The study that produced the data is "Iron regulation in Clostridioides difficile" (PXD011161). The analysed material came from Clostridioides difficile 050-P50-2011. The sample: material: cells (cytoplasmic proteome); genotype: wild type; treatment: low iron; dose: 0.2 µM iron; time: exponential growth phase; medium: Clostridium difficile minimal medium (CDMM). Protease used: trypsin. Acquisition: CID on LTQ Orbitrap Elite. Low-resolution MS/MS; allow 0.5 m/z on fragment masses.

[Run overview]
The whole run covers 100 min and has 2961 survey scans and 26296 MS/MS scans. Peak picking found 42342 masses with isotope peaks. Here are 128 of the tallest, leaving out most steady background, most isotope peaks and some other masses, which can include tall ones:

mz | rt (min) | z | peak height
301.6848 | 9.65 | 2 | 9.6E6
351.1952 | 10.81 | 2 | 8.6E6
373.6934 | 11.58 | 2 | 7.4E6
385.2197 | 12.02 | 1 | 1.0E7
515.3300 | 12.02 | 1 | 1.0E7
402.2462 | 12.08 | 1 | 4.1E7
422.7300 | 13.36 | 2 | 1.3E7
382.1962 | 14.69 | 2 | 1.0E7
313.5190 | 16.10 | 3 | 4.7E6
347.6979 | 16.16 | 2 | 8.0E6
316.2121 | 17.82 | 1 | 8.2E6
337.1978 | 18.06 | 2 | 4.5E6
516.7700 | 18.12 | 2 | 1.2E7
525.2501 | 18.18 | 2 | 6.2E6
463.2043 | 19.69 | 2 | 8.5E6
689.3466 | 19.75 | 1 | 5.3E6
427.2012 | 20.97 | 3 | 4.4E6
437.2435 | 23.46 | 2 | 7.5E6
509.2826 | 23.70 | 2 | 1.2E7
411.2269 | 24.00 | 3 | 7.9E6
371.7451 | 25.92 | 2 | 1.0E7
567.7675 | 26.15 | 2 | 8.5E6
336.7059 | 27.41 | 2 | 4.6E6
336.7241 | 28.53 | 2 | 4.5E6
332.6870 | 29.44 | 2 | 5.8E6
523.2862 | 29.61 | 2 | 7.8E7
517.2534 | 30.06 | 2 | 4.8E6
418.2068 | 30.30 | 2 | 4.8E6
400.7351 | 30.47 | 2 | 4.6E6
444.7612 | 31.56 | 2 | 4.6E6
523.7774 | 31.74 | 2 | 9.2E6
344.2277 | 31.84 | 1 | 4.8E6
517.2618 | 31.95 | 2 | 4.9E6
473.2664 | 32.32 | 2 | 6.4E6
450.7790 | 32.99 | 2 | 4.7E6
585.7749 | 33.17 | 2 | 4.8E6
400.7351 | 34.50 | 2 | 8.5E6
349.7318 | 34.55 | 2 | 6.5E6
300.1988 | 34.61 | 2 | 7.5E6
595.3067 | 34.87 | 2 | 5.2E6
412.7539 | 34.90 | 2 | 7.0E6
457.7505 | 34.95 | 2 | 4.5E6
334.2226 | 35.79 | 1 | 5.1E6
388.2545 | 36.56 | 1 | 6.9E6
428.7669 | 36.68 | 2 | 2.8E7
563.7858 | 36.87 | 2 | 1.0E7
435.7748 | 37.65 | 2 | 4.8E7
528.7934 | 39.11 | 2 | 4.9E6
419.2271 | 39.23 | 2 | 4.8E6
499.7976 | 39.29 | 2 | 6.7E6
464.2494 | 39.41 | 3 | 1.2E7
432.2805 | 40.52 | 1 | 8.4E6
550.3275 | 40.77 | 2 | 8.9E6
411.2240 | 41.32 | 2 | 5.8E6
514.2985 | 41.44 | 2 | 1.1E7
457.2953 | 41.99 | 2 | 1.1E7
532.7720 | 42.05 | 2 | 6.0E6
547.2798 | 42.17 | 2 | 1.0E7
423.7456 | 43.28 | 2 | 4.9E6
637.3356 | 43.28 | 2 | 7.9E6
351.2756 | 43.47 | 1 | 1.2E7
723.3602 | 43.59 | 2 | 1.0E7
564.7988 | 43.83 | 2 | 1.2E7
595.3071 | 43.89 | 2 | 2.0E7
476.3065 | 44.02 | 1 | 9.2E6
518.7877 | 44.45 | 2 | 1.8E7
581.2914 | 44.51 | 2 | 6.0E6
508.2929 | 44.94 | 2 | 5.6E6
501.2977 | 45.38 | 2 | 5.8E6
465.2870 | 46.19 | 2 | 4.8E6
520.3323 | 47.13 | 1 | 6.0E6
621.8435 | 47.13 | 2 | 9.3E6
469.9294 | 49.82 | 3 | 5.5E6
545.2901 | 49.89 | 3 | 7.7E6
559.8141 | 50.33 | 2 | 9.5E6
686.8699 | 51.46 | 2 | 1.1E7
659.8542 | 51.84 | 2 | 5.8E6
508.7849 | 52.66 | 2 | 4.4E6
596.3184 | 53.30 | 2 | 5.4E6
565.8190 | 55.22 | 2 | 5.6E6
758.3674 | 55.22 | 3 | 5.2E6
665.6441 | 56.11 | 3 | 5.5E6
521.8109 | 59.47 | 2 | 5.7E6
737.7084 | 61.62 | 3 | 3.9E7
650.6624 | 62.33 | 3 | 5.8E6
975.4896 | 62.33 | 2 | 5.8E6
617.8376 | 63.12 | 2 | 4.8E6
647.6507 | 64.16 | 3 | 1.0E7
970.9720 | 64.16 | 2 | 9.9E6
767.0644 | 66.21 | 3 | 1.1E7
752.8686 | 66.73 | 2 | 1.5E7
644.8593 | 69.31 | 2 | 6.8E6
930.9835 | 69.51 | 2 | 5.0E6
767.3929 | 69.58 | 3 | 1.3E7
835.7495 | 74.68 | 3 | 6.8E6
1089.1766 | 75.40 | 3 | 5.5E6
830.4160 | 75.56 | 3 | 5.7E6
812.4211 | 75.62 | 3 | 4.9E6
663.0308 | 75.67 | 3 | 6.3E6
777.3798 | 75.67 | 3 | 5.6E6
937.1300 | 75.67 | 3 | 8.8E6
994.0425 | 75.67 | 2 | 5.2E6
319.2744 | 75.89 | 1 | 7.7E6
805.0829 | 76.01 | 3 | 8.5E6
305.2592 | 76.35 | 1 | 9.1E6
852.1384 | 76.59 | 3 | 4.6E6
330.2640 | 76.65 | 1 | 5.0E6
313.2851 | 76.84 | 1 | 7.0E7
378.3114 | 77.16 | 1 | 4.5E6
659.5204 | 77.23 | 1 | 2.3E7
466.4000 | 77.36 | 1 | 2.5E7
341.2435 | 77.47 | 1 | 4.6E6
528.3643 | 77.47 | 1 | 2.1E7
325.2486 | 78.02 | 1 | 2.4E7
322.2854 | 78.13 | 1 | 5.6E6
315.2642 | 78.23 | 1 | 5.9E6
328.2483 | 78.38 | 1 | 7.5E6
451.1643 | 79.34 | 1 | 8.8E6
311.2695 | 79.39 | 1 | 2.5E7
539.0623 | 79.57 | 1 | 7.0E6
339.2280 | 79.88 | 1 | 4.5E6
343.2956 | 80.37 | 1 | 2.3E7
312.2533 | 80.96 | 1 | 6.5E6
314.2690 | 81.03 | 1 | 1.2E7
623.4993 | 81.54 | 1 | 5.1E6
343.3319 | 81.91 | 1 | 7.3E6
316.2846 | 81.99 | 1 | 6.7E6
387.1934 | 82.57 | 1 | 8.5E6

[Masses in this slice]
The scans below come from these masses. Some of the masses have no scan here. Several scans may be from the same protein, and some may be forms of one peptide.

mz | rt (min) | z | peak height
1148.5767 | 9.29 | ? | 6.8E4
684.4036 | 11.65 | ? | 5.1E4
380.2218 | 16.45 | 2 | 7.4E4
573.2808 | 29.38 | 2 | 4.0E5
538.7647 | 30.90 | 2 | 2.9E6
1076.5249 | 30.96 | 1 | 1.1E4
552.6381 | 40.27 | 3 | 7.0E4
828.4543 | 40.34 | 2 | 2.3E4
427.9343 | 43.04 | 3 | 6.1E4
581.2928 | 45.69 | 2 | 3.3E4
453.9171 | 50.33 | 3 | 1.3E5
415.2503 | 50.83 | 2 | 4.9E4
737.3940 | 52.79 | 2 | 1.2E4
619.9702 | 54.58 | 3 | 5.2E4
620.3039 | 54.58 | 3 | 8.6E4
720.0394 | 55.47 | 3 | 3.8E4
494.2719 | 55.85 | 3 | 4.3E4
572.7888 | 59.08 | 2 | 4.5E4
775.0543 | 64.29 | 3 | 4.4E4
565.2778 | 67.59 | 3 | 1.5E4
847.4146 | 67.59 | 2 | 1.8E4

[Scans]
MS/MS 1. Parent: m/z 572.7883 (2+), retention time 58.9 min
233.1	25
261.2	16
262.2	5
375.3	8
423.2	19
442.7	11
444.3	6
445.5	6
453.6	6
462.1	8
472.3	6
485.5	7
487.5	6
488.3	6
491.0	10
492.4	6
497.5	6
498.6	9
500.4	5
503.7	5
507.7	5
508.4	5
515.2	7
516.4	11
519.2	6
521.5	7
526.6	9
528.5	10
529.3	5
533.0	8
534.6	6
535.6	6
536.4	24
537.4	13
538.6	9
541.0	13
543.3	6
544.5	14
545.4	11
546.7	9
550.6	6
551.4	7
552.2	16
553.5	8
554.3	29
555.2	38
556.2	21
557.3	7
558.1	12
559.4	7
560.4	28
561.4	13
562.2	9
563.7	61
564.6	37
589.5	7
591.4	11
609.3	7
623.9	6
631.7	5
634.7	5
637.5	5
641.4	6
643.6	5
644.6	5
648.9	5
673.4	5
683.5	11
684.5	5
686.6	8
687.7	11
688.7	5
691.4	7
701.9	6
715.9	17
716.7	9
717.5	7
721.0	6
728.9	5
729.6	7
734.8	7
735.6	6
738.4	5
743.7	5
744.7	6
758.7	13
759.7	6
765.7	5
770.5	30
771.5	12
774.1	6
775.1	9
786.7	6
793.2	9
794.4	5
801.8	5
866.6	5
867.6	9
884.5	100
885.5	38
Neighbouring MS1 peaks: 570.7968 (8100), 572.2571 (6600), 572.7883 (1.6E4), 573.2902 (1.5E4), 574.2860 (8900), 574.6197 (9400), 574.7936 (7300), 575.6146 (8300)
Peak annotations: 261.2 b2, 375.3 b3, 423.2 y3, 444.3 b4-H2O, 516.4 y8++, 536.4 y4, 563.7 prec-H2O++, 591.4 b5-H2O, 683.5 y5, 684.5 y5 M+1, 770.5 y6, 771.5 y6 M+1, 884.5 y7, 885.5 y7 M+1
Candidate: LFNSFLM(ox)EK
Match probability: 99%
From: DNA topoisomerase 3 (topB2, A0AB74Q9D0)

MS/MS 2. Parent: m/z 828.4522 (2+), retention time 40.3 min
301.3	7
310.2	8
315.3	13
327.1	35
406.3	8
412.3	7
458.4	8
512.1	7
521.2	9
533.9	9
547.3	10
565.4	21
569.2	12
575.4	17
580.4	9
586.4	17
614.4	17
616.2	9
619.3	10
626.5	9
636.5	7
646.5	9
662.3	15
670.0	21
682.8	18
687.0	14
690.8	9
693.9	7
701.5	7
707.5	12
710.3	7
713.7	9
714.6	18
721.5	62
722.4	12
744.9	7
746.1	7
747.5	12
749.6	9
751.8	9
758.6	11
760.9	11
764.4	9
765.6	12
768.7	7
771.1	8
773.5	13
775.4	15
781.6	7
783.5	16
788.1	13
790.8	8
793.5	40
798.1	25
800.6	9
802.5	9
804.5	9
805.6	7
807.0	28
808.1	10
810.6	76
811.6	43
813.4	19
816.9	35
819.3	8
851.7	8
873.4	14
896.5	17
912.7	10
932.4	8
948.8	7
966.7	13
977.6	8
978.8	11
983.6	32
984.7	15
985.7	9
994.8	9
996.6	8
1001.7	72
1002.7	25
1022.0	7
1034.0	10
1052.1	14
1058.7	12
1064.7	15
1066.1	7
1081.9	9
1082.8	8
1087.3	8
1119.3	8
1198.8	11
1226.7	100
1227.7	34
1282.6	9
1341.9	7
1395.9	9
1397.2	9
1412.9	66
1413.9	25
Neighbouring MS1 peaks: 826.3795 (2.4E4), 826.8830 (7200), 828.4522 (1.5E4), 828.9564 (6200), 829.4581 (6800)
Peak annotations: 315.3 y3, 412.3 b4-H2O, 565.4 y10++, 575.4 y5, 662.3 y6, 721.5 y13++, 775.4 y7, 977.6 b9-NH3, 994.8 b9, 1001.7 y9, 1002.7 y9 M+1, 1064.7 b10-NH3, 1226.7 y11, 1227.7 y11 M+1, 1341.9 b12, 1412.9 b13, 1413.9 b13 M+1
Candidate: TISQPKPELSPYAPK
Match probability: 99%
From: Polyribonucleotide nucleotidyltransferase (pnp, Q18BI4)

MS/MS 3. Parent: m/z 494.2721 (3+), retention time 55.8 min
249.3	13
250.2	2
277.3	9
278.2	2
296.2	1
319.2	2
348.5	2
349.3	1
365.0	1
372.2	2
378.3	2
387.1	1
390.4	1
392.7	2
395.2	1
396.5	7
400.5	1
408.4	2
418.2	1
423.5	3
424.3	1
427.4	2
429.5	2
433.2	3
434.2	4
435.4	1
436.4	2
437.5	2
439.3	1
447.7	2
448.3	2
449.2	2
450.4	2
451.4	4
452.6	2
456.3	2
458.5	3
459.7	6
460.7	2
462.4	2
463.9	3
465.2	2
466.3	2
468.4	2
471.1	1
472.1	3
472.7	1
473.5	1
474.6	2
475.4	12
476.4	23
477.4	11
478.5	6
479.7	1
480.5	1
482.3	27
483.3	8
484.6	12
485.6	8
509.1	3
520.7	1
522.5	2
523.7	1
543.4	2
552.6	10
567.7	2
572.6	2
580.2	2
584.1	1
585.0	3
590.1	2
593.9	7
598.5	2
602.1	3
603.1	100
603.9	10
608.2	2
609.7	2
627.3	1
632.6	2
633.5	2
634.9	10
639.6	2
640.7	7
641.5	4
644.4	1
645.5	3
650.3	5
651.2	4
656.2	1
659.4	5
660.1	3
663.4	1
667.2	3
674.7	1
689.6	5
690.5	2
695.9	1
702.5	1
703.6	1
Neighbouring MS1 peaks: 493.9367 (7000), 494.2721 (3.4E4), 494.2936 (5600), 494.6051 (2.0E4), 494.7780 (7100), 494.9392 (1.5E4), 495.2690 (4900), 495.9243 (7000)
Peak annotations: 249.3 a2, 277.3 b2, 378.3 b3, 552.6 y10++, 603.1 y11++
Candidate: YLTSDIVGTLKDR
Match probability: 99%
From: DNA topoisomerase 3 (topB2, A0AB74Q9D0)

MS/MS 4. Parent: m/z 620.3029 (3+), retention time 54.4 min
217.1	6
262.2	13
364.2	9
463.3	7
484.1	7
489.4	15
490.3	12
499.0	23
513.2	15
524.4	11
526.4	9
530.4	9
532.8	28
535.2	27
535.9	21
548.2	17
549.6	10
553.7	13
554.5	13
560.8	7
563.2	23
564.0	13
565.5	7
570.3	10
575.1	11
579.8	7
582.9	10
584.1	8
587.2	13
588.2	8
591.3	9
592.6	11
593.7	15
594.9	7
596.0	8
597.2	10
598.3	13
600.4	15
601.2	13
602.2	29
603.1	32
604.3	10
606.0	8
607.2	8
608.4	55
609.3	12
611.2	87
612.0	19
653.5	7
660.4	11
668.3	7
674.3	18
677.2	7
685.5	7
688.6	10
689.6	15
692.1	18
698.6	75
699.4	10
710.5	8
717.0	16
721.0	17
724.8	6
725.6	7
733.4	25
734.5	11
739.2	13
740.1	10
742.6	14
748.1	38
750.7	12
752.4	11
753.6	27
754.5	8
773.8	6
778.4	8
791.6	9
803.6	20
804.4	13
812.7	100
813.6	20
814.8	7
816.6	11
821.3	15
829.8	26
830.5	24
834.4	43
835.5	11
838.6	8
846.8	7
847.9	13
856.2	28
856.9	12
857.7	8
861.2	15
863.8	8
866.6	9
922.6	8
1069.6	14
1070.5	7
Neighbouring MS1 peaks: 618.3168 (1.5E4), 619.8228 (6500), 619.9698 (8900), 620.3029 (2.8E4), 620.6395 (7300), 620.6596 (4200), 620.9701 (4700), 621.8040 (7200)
Peak annotations: 217.1 b2-H2O, 262.2 y2, 364.2 b3, 463.3 b4, 489.4 y4, 685.5 b11++, 698.6 y11++, 733.4 y6, 734.5 y6 M+1, 742.6 b12++, 748.1 y12++, 812.7 y13++, 834.4 y7, 835.5 y7 M+1, 856.2 y14++
Candidate: FSEVYRELTDENISR via the M+1 peak
Match probability: 98%
From: ATP-dependent zinc metalloprotease FtsH (ftsH_3, A0A160X5H7)

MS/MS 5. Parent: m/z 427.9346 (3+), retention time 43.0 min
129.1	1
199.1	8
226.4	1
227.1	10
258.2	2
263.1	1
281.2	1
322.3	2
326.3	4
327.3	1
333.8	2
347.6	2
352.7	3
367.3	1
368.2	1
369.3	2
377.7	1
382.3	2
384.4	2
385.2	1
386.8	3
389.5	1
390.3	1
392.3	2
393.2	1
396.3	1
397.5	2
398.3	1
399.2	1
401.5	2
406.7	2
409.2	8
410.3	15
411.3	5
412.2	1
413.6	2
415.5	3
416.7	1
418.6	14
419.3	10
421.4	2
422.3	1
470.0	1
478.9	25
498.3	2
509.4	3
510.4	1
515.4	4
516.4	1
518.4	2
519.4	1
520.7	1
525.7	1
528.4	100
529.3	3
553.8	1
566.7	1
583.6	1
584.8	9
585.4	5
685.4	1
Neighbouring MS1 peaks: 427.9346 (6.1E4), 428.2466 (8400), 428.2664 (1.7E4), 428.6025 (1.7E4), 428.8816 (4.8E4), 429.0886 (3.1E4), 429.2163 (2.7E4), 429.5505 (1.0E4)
Peak annotations: 199.1 a2, 227.1 b2, 322.3 y6++, 326.3 b3, 386.8 y7++, 421.4 b4-H2O, 478.9 y9++, 498.3 y5-NH3, 515.4 y5, 516.4 y5 M+1, 528.4 y10++, 584.8 y11++
Candidate: ILVLAEKPSVGR
Match probability: 99%
From: DNA topoisomerase 3 (topB2, A0AB74Q9D0)

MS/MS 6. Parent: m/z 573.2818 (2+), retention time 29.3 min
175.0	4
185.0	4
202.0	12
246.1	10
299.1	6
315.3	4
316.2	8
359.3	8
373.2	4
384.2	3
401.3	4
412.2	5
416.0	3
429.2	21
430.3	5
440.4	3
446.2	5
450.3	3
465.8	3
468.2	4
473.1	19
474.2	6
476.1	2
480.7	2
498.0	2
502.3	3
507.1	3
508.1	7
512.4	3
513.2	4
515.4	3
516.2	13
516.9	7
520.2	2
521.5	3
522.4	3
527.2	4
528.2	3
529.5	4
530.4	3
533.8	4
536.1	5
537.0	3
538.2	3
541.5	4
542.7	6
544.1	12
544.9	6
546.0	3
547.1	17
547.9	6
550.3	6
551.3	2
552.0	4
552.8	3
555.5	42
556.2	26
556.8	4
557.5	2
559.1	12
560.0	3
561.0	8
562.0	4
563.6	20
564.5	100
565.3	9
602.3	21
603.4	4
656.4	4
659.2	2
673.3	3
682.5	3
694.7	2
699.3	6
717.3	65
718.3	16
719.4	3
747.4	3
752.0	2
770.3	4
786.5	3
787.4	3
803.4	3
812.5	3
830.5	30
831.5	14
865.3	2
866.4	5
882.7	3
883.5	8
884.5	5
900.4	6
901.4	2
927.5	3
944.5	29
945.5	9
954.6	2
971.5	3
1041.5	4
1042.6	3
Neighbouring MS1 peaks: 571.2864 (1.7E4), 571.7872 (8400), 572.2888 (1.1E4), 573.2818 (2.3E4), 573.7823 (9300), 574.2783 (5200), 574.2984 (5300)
Peak annotations: 175.0 y1, 185.0 b2-NH3, 202.0 b2, 246.1 y2, 299.1 b3-NH3, 316.2 b3, 401.3 a4, 412.2 b4-NH3, 429.2 b4, 430.3 b4 M+1, 473.1 y4 or y8++, 516.2 y9++ or a5, 527.2 b5-NH3, 544.1 b5, 564.5 prec-H2O++, 602.3 y5, 603.4 y5 M+1, 673.3 b6, 699.3 y6-H2O, 717.3 y6, 718.3 y6 M+1, 770.3 b7-NH3, 787.4 b7, 812.5 y7-H2O, 830.5 y7, 831.5 y7 M+1, 900.4 b8, 901.4 b8 M+1, 944.5 y8, 945.5 y8 M+1, 971.5 b9
Candidate: NSNLDENIAR
Match probability: 99%
From: C GCAxxG C C family protein subfamily (SAMEA1402366_00245, A0AB74QZ99)

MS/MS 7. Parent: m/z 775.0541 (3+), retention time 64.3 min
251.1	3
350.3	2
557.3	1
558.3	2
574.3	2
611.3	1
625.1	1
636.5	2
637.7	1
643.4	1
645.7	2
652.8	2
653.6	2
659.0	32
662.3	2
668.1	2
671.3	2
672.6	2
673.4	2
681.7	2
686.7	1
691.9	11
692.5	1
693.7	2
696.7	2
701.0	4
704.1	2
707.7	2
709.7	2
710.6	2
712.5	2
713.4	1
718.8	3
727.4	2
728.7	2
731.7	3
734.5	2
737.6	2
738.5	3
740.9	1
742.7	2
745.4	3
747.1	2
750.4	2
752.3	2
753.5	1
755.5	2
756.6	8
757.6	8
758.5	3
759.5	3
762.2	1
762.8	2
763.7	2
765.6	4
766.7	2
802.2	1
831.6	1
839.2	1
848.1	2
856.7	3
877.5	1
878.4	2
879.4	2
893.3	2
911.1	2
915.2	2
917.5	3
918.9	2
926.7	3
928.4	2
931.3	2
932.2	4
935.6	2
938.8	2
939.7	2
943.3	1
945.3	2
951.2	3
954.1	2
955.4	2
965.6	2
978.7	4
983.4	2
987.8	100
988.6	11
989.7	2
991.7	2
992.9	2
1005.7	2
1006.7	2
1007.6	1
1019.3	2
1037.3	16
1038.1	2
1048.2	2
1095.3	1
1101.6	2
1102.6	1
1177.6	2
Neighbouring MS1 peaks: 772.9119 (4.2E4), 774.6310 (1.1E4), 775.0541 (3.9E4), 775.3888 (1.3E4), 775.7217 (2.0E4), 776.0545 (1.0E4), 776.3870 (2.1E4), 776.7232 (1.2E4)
Peak annotations: 251.1 b2, 659.0 y18+++, 673.4 y6, 691.9 y19+++ or y13-H2O++, 701.0 y13++, 704.1 b13++, 917.5 y8, 932.2 b17++, 987.8 y18++, 1037.3 y19++
Candidate: SYVPTEVM(ox)GNKLADEVLDQAK
Match probability: 99%
From: ATP-dependent zinc metalloprotease FtsH (ftsH_3, A0A160X5H7)

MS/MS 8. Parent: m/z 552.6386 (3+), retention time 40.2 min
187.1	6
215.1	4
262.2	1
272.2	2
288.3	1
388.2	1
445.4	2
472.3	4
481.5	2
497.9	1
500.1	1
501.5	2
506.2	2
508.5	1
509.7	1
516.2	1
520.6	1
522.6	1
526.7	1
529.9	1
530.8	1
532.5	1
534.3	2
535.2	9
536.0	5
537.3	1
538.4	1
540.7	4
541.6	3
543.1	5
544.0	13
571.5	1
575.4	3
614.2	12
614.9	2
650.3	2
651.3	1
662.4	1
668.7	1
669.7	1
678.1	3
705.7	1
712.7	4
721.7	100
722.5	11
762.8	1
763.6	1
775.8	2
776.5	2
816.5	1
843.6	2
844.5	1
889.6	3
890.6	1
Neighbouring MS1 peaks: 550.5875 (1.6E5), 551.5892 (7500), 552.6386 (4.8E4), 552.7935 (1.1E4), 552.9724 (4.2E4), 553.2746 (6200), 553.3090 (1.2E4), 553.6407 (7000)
Peak annotations: 187.1 a2, 215.1 b2, 481.5 y13+++, 501.5 y9++, 575.4 y5, 614.2 y11++, 678.1 y12++, 721.7 y13++
Candidate: TISQPKPELSPYAPK
Match probability: 99%
From: Polyribonucleotide nucleotidyltransferase (pnp, Q18BI4)

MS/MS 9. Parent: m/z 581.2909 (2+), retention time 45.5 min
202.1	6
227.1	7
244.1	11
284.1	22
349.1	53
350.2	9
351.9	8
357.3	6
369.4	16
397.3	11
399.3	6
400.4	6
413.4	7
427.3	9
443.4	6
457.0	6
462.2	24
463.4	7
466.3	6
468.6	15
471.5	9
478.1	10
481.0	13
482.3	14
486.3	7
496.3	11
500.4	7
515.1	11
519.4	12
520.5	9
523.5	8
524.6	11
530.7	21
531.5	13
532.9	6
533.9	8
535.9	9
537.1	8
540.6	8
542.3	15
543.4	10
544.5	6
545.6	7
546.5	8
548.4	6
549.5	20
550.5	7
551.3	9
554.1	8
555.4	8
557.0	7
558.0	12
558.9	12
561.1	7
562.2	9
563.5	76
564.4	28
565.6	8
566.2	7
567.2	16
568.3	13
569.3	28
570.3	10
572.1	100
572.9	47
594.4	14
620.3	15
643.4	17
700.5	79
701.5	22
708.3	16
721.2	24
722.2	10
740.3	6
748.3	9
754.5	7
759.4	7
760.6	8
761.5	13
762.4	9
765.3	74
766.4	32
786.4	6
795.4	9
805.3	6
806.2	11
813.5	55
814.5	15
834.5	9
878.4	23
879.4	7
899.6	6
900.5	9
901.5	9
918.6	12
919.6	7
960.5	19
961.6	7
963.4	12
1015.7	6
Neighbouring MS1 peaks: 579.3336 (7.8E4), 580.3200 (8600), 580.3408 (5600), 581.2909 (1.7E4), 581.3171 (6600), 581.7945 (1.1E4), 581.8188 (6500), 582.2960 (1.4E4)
Peak annotations: 413.4 a4, 462.2 y3, 482.3 y8++, 542.3 b5, 572.1 prec-H2O++, 620.3 y5, 700.5 b7, 701.5 b7 M+1, 721.2 y6, 722.2 y6 M+1, 834.5 y7, 963.4 y8, 1015.7 b9
Candidate: TPELTASWEK
Match probability: 98%
From: DNA topoisomerase 3 (topB2, A0AB74Q9D0)

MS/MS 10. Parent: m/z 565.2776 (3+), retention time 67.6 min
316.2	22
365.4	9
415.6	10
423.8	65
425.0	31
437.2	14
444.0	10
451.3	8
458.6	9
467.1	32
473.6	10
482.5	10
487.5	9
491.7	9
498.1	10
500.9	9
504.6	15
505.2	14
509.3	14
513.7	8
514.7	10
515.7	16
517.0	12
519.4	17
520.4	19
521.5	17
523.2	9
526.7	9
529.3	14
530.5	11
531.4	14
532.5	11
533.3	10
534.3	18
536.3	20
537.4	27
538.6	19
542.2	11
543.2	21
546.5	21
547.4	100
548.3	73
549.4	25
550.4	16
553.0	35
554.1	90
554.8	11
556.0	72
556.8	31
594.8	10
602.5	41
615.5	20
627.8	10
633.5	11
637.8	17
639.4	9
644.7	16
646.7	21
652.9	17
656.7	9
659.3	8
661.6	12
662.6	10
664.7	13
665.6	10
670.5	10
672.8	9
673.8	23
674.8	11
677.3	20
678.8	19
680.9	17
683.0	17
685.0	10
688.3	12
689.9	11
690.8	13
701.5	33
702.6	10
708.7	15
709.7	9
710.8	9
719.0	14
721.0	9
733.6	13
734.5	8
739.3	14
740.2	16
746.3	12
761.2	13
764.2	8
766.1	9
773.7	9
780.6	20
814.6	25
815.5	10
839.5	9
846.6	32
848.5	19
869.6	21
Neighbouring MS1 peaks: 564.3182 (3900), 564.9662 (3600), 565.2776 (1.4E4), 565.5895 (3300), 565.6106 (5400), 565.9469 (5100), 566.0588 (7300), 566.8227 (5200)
Peak annotations: 423.8 y8++, 531.4 y5, 602.5 y6, 846.6 y8
Candidate: NQETFNNPFAEALAK
Match probability: 90%
From: DNA topoisomerase 3 (topB2, A0AB74Q9D0)

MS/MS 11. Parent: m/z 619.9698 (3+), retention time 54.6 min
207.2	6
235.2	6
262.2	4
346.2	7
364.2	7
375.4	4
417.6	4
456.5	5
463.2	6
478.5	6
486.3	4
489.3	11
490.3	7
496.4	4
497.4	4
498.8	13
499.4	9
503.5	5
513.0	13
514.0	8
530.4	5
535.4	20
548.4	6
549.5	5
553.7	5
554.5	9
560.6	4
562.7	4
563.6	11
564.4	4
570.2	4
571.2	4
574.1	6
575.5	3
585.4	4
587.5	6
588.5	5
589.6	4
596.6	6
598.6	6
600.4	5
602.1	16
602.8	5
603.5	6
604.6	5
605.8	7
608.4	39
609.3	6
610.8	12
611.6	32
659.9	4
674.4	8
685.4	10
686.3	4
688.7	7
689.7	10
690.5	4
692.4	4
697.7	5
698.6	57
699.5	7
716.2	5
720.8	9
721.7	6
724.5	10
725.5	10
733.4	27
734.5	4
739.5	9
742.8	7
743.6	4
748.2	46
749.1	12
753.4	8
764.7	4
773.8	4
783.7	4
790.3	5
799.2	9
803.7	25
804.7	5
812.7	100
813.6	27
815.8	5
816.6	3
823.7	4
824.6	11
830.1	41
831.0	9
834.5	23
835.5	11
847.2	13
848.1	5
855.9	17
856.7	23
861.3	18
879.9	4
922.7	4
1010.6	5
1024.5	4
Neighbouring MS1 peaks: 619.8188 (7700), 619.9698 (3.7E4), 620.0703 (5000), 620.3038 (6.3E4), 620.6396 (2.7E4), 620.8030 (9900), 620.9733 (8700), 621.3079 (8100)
Peak annotations: 207.2 a2, 235.2 b2, 262.2 y2, 364.2 b3, 375.4 y3, 489.3 y4, 513.0 b8++, 554.5 b9-H2O++, 563.6 b9++, 685.4 b11++, 698.6 y11++, 733.4 y6, 734.5 y6 M+1, 748.2 y12++, 799.2 b13++, 803.7 y13-H2O++, 812.7 y13++, 834.5 y7, 835.5 y7 M+1, 847.2 y14-H2O++, 855.9 y14++, 1024.5 b8
Candidate: FSEVYRELTDENISR
Match probability: 99%
From: ATP-dependent zinc metalloprotease FtsH (ftsH_3, A0A160X5H7)

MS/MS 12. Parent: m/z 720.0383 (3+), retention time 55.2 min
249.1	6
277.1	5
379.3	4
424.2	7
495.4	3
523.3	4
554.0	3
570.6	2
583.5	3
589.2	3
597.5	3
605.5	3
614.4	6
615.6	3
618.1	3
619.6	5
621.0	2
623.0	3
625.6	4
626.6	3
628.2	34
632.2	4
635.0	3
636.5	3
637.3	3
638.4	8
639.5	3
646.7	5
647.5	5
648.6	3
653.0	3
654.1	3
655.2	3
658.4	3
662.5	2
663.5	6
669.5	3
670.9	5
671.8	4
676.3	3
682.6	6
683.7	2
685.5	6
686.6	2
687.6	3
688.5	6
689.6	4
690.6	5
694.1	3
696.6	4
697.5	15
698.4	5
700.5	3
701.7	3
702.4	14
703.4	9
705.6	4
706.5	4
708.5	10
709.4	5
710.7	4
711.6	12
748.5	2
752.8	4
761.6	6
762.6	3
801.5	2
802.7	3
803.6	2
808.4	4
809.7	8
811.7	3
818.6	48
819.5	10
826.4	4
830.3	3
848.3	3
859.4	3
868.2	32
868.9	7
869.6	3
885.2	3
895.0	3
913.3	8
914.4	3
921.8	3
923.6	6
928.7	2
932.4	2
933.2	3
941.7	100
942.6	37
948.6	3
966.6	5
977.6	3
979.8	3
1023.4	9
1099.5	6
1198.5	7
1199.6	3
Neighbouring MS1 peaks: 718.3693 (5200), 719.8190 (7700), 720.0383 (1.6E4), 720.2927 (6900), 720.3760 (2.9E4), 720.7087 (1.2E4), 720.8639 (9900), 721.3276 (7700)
Peak annotations: 277.1 b2, 424.2 b3, 523.3 b4, 628.2 y17+++, 697.5 y13++, 809.7 y15-H2O++, 818.6 y15++, 868.2 y16++, 941.7 y17++, 977.6 y9, 1023.4 y18++
Candidate: LYFVNQTSVEGTIKDTNTK
Match probability: 99%
From: ATP-dependent zinc metalloprotease FtsH (ftsH_3, A0A160X5H7)

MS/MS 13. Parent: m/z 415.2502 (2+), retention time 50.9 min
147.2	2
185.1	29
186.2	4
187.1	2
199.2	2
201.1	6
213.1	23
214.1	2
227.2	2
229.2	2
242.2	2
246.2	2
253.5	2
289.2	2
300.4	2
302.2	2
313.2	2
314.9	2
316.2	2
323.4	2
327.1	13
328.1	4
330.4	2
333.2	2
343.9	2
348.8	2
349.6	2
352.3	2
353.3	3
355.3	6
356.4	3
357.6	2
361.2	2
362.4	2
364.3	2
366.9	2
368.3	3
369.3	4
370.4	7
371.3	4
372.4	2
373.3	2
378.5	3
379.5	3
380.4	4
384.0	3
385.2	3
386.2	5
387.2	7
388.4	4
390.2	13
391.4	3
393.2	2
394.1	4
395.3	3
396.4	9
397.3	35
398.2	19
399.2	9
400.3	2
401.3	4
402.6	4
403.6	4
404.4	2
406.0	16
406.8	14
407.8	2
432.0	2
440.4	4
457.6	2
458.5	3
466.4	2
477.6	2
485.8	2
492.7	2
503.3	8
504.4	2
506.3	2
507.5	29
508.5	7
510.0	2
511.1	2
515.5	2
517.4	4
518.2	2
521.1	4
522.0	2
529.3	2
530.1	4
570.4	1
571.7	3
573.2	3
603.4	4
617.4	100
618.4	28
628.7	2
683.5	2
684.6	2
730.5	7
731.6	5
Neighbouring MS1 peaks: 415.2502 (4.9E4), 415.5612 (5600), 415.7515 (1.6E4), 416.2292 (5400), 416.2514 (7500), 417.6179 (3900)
Peak annotations: 185.1 a2, 213.1 b2, 327.1 b3, 390.2 y3, 391.4 y3 M+1, 406.0 prec-H2O++, 503.3 y4, 504.4 y4 M+1, 617.4 y5, 618.4 y5 M+1, 683.5 b6, 730.5 y6
Candidate: VINLGWK
Match probability: 99%
From: DNA topoisomerase 3 (topB2, A0AB74Q9D0)

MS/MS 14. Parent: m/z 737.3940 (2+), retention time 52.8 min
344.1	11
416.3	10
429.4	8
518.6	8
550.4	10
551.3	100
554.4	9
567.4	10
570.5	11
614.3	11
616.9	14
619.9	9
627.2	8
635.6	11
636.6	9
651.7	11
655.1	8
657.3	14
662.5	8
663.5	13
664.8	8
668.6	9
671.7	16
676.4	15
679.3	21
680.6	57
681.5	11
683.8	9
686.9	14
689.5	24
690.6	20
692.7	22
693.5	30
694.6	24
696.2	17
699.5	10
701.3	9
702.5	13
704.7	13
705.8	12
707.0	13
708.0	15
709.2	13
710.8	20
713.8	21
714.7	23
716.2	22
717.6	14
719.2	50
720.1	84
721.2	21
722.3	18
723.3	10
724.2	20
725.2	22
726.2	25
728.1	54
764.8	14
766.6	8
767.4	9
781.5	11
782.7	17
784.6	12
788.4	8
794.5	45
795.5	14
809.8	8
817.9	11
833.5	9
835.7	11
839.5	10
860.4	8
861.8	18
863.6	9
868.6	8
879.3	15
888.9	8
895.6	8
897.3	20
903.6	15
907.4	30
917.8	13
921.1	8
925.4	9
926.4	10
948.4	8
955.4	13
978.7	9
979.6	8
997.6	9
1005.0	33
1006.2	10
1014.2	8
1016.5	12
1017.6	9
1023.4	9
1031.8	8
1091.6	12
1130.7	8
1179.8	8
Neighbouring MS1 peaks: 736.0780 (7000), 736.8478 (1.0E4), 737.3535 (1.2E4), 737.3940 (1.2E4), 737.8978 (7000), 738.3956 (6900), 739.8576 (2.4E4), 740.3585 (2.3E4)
Peak annotations: 416.3 y4, 550.4 b7-NH3, 567.4 b7, 662.5 b8-H2O, 680.6 b8 or y15++, 693.5 y7, 728.1 prec-H2O++, 781.5 b9, 794.5 y8, 795.5 y8 M+1, 895.6 b11, 907.4 y9, 978.7 y10, 1091.6 y11
Candidate: NPGGGLALTGGYIAGR
Match probability: 99%
From: Pyridoxal phosphate-dependent transferase putative aluminium resistance (SAMEA1710456_00171, A0AAX3GUY1)

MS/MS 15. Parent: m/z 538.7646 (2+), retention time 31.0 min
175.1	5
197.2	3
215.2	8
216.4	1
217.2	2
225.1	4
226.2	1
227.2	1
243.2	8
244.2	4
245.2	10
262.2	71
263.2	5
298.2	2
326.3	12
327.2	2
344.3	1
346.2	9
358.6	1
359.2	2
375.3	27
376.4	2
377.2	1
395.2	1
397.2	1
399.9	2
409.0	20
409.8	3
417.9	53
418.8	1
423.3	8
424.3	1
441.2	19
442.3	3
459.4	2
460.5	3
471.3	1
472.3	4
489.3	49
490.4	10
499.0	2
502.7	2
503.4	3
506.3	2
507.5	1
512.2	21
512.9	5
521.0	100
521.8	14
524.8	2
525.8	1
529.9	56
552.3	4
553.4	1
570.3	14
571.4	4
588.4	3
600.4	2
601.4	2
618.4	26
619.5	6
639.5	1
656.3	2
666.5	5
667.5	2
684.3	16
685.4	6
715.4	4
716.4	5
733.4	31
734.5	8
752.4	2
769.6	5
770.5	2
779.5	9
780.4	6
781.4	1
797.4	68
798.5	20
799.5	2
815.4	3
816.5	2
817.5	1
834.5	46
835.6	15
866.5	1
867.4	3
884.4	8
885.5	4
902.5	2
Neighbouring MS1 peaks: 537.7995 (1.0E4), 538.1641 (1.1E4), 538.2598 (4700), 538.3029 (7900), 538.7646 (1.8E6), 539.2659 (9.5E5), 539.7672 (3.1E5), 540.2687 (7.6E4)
Compared with scan 11, this peptide measures about 781.37 Da lighter. Shared peaks include that scan's y2, y3, y4, y6 and y7. Shifted by that mass: scan 11's b8 to 243.2 (b2 here).
Peak annotations: 175.1 y1, 215.2 a2, 243.2 b2, 245.2 y2-NH3 or y4++, 262.2 y2, 326.3 b3-H2O, 375.3 y3, 376.4 y3 M+1, 409.0 y7-H2O++, 417.9 y7++, 441.2 b4-H2O, 442.3 b4-H2O M+1, 459.4 b4, 472.3 y4-NH3, 489.3 y4, 490.4 y4 M+1, 529.9 prec-H2O++, 570.3 b5-H2O, 571.4 b5-H2O M+1, 588.4 b5, 600.4 y5-H2O, 618.4 y5, 619.5 y5 M+1, 684.3 b6-H2O, 715.4 y6-H2O, 716.4 y6-NH3, 733.4 y6, 734.5 y6 M+1, 797.4 b7-H2O, 798.5 b7-H2O M+1, 815.4 b7, 834.5 y7, 835.6 y7 M+1, 884.4 b8-H2O
Candidate: ELTDENISR
Match probability: 99%
From: ATP-dependent zinc metalloprotease FtsH (ftsH_3, A0A160X5H7)

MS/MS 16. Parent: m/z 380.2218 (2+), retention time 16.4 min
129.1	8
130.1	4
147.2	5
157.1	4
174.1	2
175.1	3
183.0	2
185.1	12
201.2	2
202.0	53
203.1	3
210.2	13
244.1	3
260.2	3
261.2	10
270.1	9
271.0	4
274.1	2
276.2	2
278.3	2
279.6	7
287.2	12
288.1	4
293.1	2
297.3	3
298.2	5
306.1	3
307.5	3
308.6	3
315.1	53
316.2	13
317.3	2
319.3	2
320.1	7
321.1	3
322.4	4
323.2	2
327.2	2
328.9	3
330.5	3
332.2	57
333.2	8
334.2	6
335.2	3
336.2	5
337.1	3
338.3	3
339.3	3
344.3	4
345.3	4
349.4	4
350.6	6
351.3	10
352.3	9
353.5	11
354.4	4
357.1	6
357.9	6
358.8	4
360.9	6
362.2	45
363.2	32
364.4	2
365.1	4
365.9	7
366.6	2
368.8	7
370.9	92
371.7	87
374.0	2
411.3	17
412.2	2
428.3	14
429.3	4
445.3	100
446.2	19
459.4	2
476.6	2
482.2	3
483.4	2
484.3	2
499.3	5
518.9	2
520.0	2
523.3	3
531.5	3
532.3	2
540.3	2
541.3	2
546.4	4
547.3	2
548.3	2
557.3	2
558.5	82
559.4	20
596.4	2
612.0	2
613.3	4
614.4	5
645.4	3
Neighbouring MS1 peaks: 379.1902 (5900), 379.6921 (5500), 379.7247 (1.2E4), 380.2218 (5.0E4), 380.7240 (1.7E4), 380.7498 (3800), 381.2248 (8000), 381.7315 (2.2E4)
Peak annotations: 129.1 y1-H2O, 147.2 y1, 185.1 b2-NH3, 202.0 b2, 261.2 y2, 287.2 a3, 298.2 b3-NH3, 315.1 b3, 332.2 y3, 370.9 prec-H2O++, 411.3 b4-NH3, 412.2 b4-NH3 M+1, 428.3 b4, 429.3 b4 M+1, 445.3 y4, 446.2 y4 M+1, 499.3 b5, 558.5 y5, 559.4 y5 M+1, 613.3 b6
Candidate: SNIIANK
Match probability: 99%
From: DNA topoisomerase 3 (topB2, A0AB74Q9D0)

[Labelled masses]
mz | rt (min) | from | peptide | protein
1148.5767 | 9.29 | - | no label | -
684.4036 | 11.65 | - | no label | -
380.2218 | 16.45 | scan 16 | SNIIANK | topB2
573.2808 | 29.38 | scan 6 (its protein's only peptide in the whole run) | NSNLDENIAR | C GCAxxG C C family protein subfamily (A0AB74QZ99) (rests on one peptide)
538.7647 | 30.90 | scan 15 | ELTDENISR | ATP-dependent zinc metalloprotease FtsH (A0A160X5H7)
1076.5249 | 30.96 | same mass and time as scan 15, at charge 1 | ELTDENISR | ATP-dependent zinc metalloprotease FtsH (A0A160X5H7)
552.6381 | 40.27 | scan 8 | TISQPKPELSPYAPK | pnp
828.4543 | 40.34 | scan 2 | TISQPKPELSPYAPK | pnp
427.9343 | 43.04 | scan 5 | ILVLAEKPSVGR | topB2
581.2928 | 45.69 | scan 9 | TPELTASWEK | topB2
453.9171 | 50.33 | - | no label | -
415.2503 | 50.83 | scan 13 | VINLGWK | topB2
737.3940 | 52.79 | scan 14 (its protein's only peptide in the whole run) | NPGGGLALTGGYIAGR | Pyridoxal phosphate-dependent transferase putative aluminium resistance (A0AAX3GUY1) (rests on one peptide)
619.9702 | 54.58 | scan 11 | FSEVYRELTDENISR | ATP-dependent zinc metalloprotease FtsH (A0A160X5H7)
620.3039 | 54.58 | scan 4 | FSEVYRELTDENISR via the M+1 peak | ATP-dependent zinc metalloprotease FtsH (A0A160X5H7)
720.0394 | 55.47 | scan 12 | LYFVNQTSVEGTIKDTNTK | ATP-dependent zinc metalloprotease FtsH (A0A160X5H7)
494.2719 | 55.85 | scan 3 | YLTSDIVGTLKDR | topB2
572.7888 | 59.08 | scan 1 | LFNSFLM(ox)EK | topB2
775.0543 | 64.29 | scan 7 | SYVPTEVM(ox)GNKLADEVLDQAK | ATP-dependent zinc metalloprotease FtsH (A0A160X5H7)
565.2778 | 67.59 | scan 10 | NQETFNNPFAEALAK | topB2
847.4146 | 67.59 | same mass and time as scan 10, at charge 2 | NQETFNNPFAEALAK | topB2

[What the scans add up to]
- Scans 1, 3, 5, 9, 10, 13 and 16: 7 peptides of DNA topoisomerase 3 (topB2, A0AB74Q9D0). These scans cover residues 4-15, 320-332, 351-357, 429-435, 504-512, 536-545 and 688-702 of its 706 residues.
- Scans 4, 7, 11, 12 and 15: 4 peptides of ATP-dependent zinc metalloprotease FtsH (ftsH_3, A0A160X5H7). These scans cover residues 37-70 and 73-93 of its 656 residues.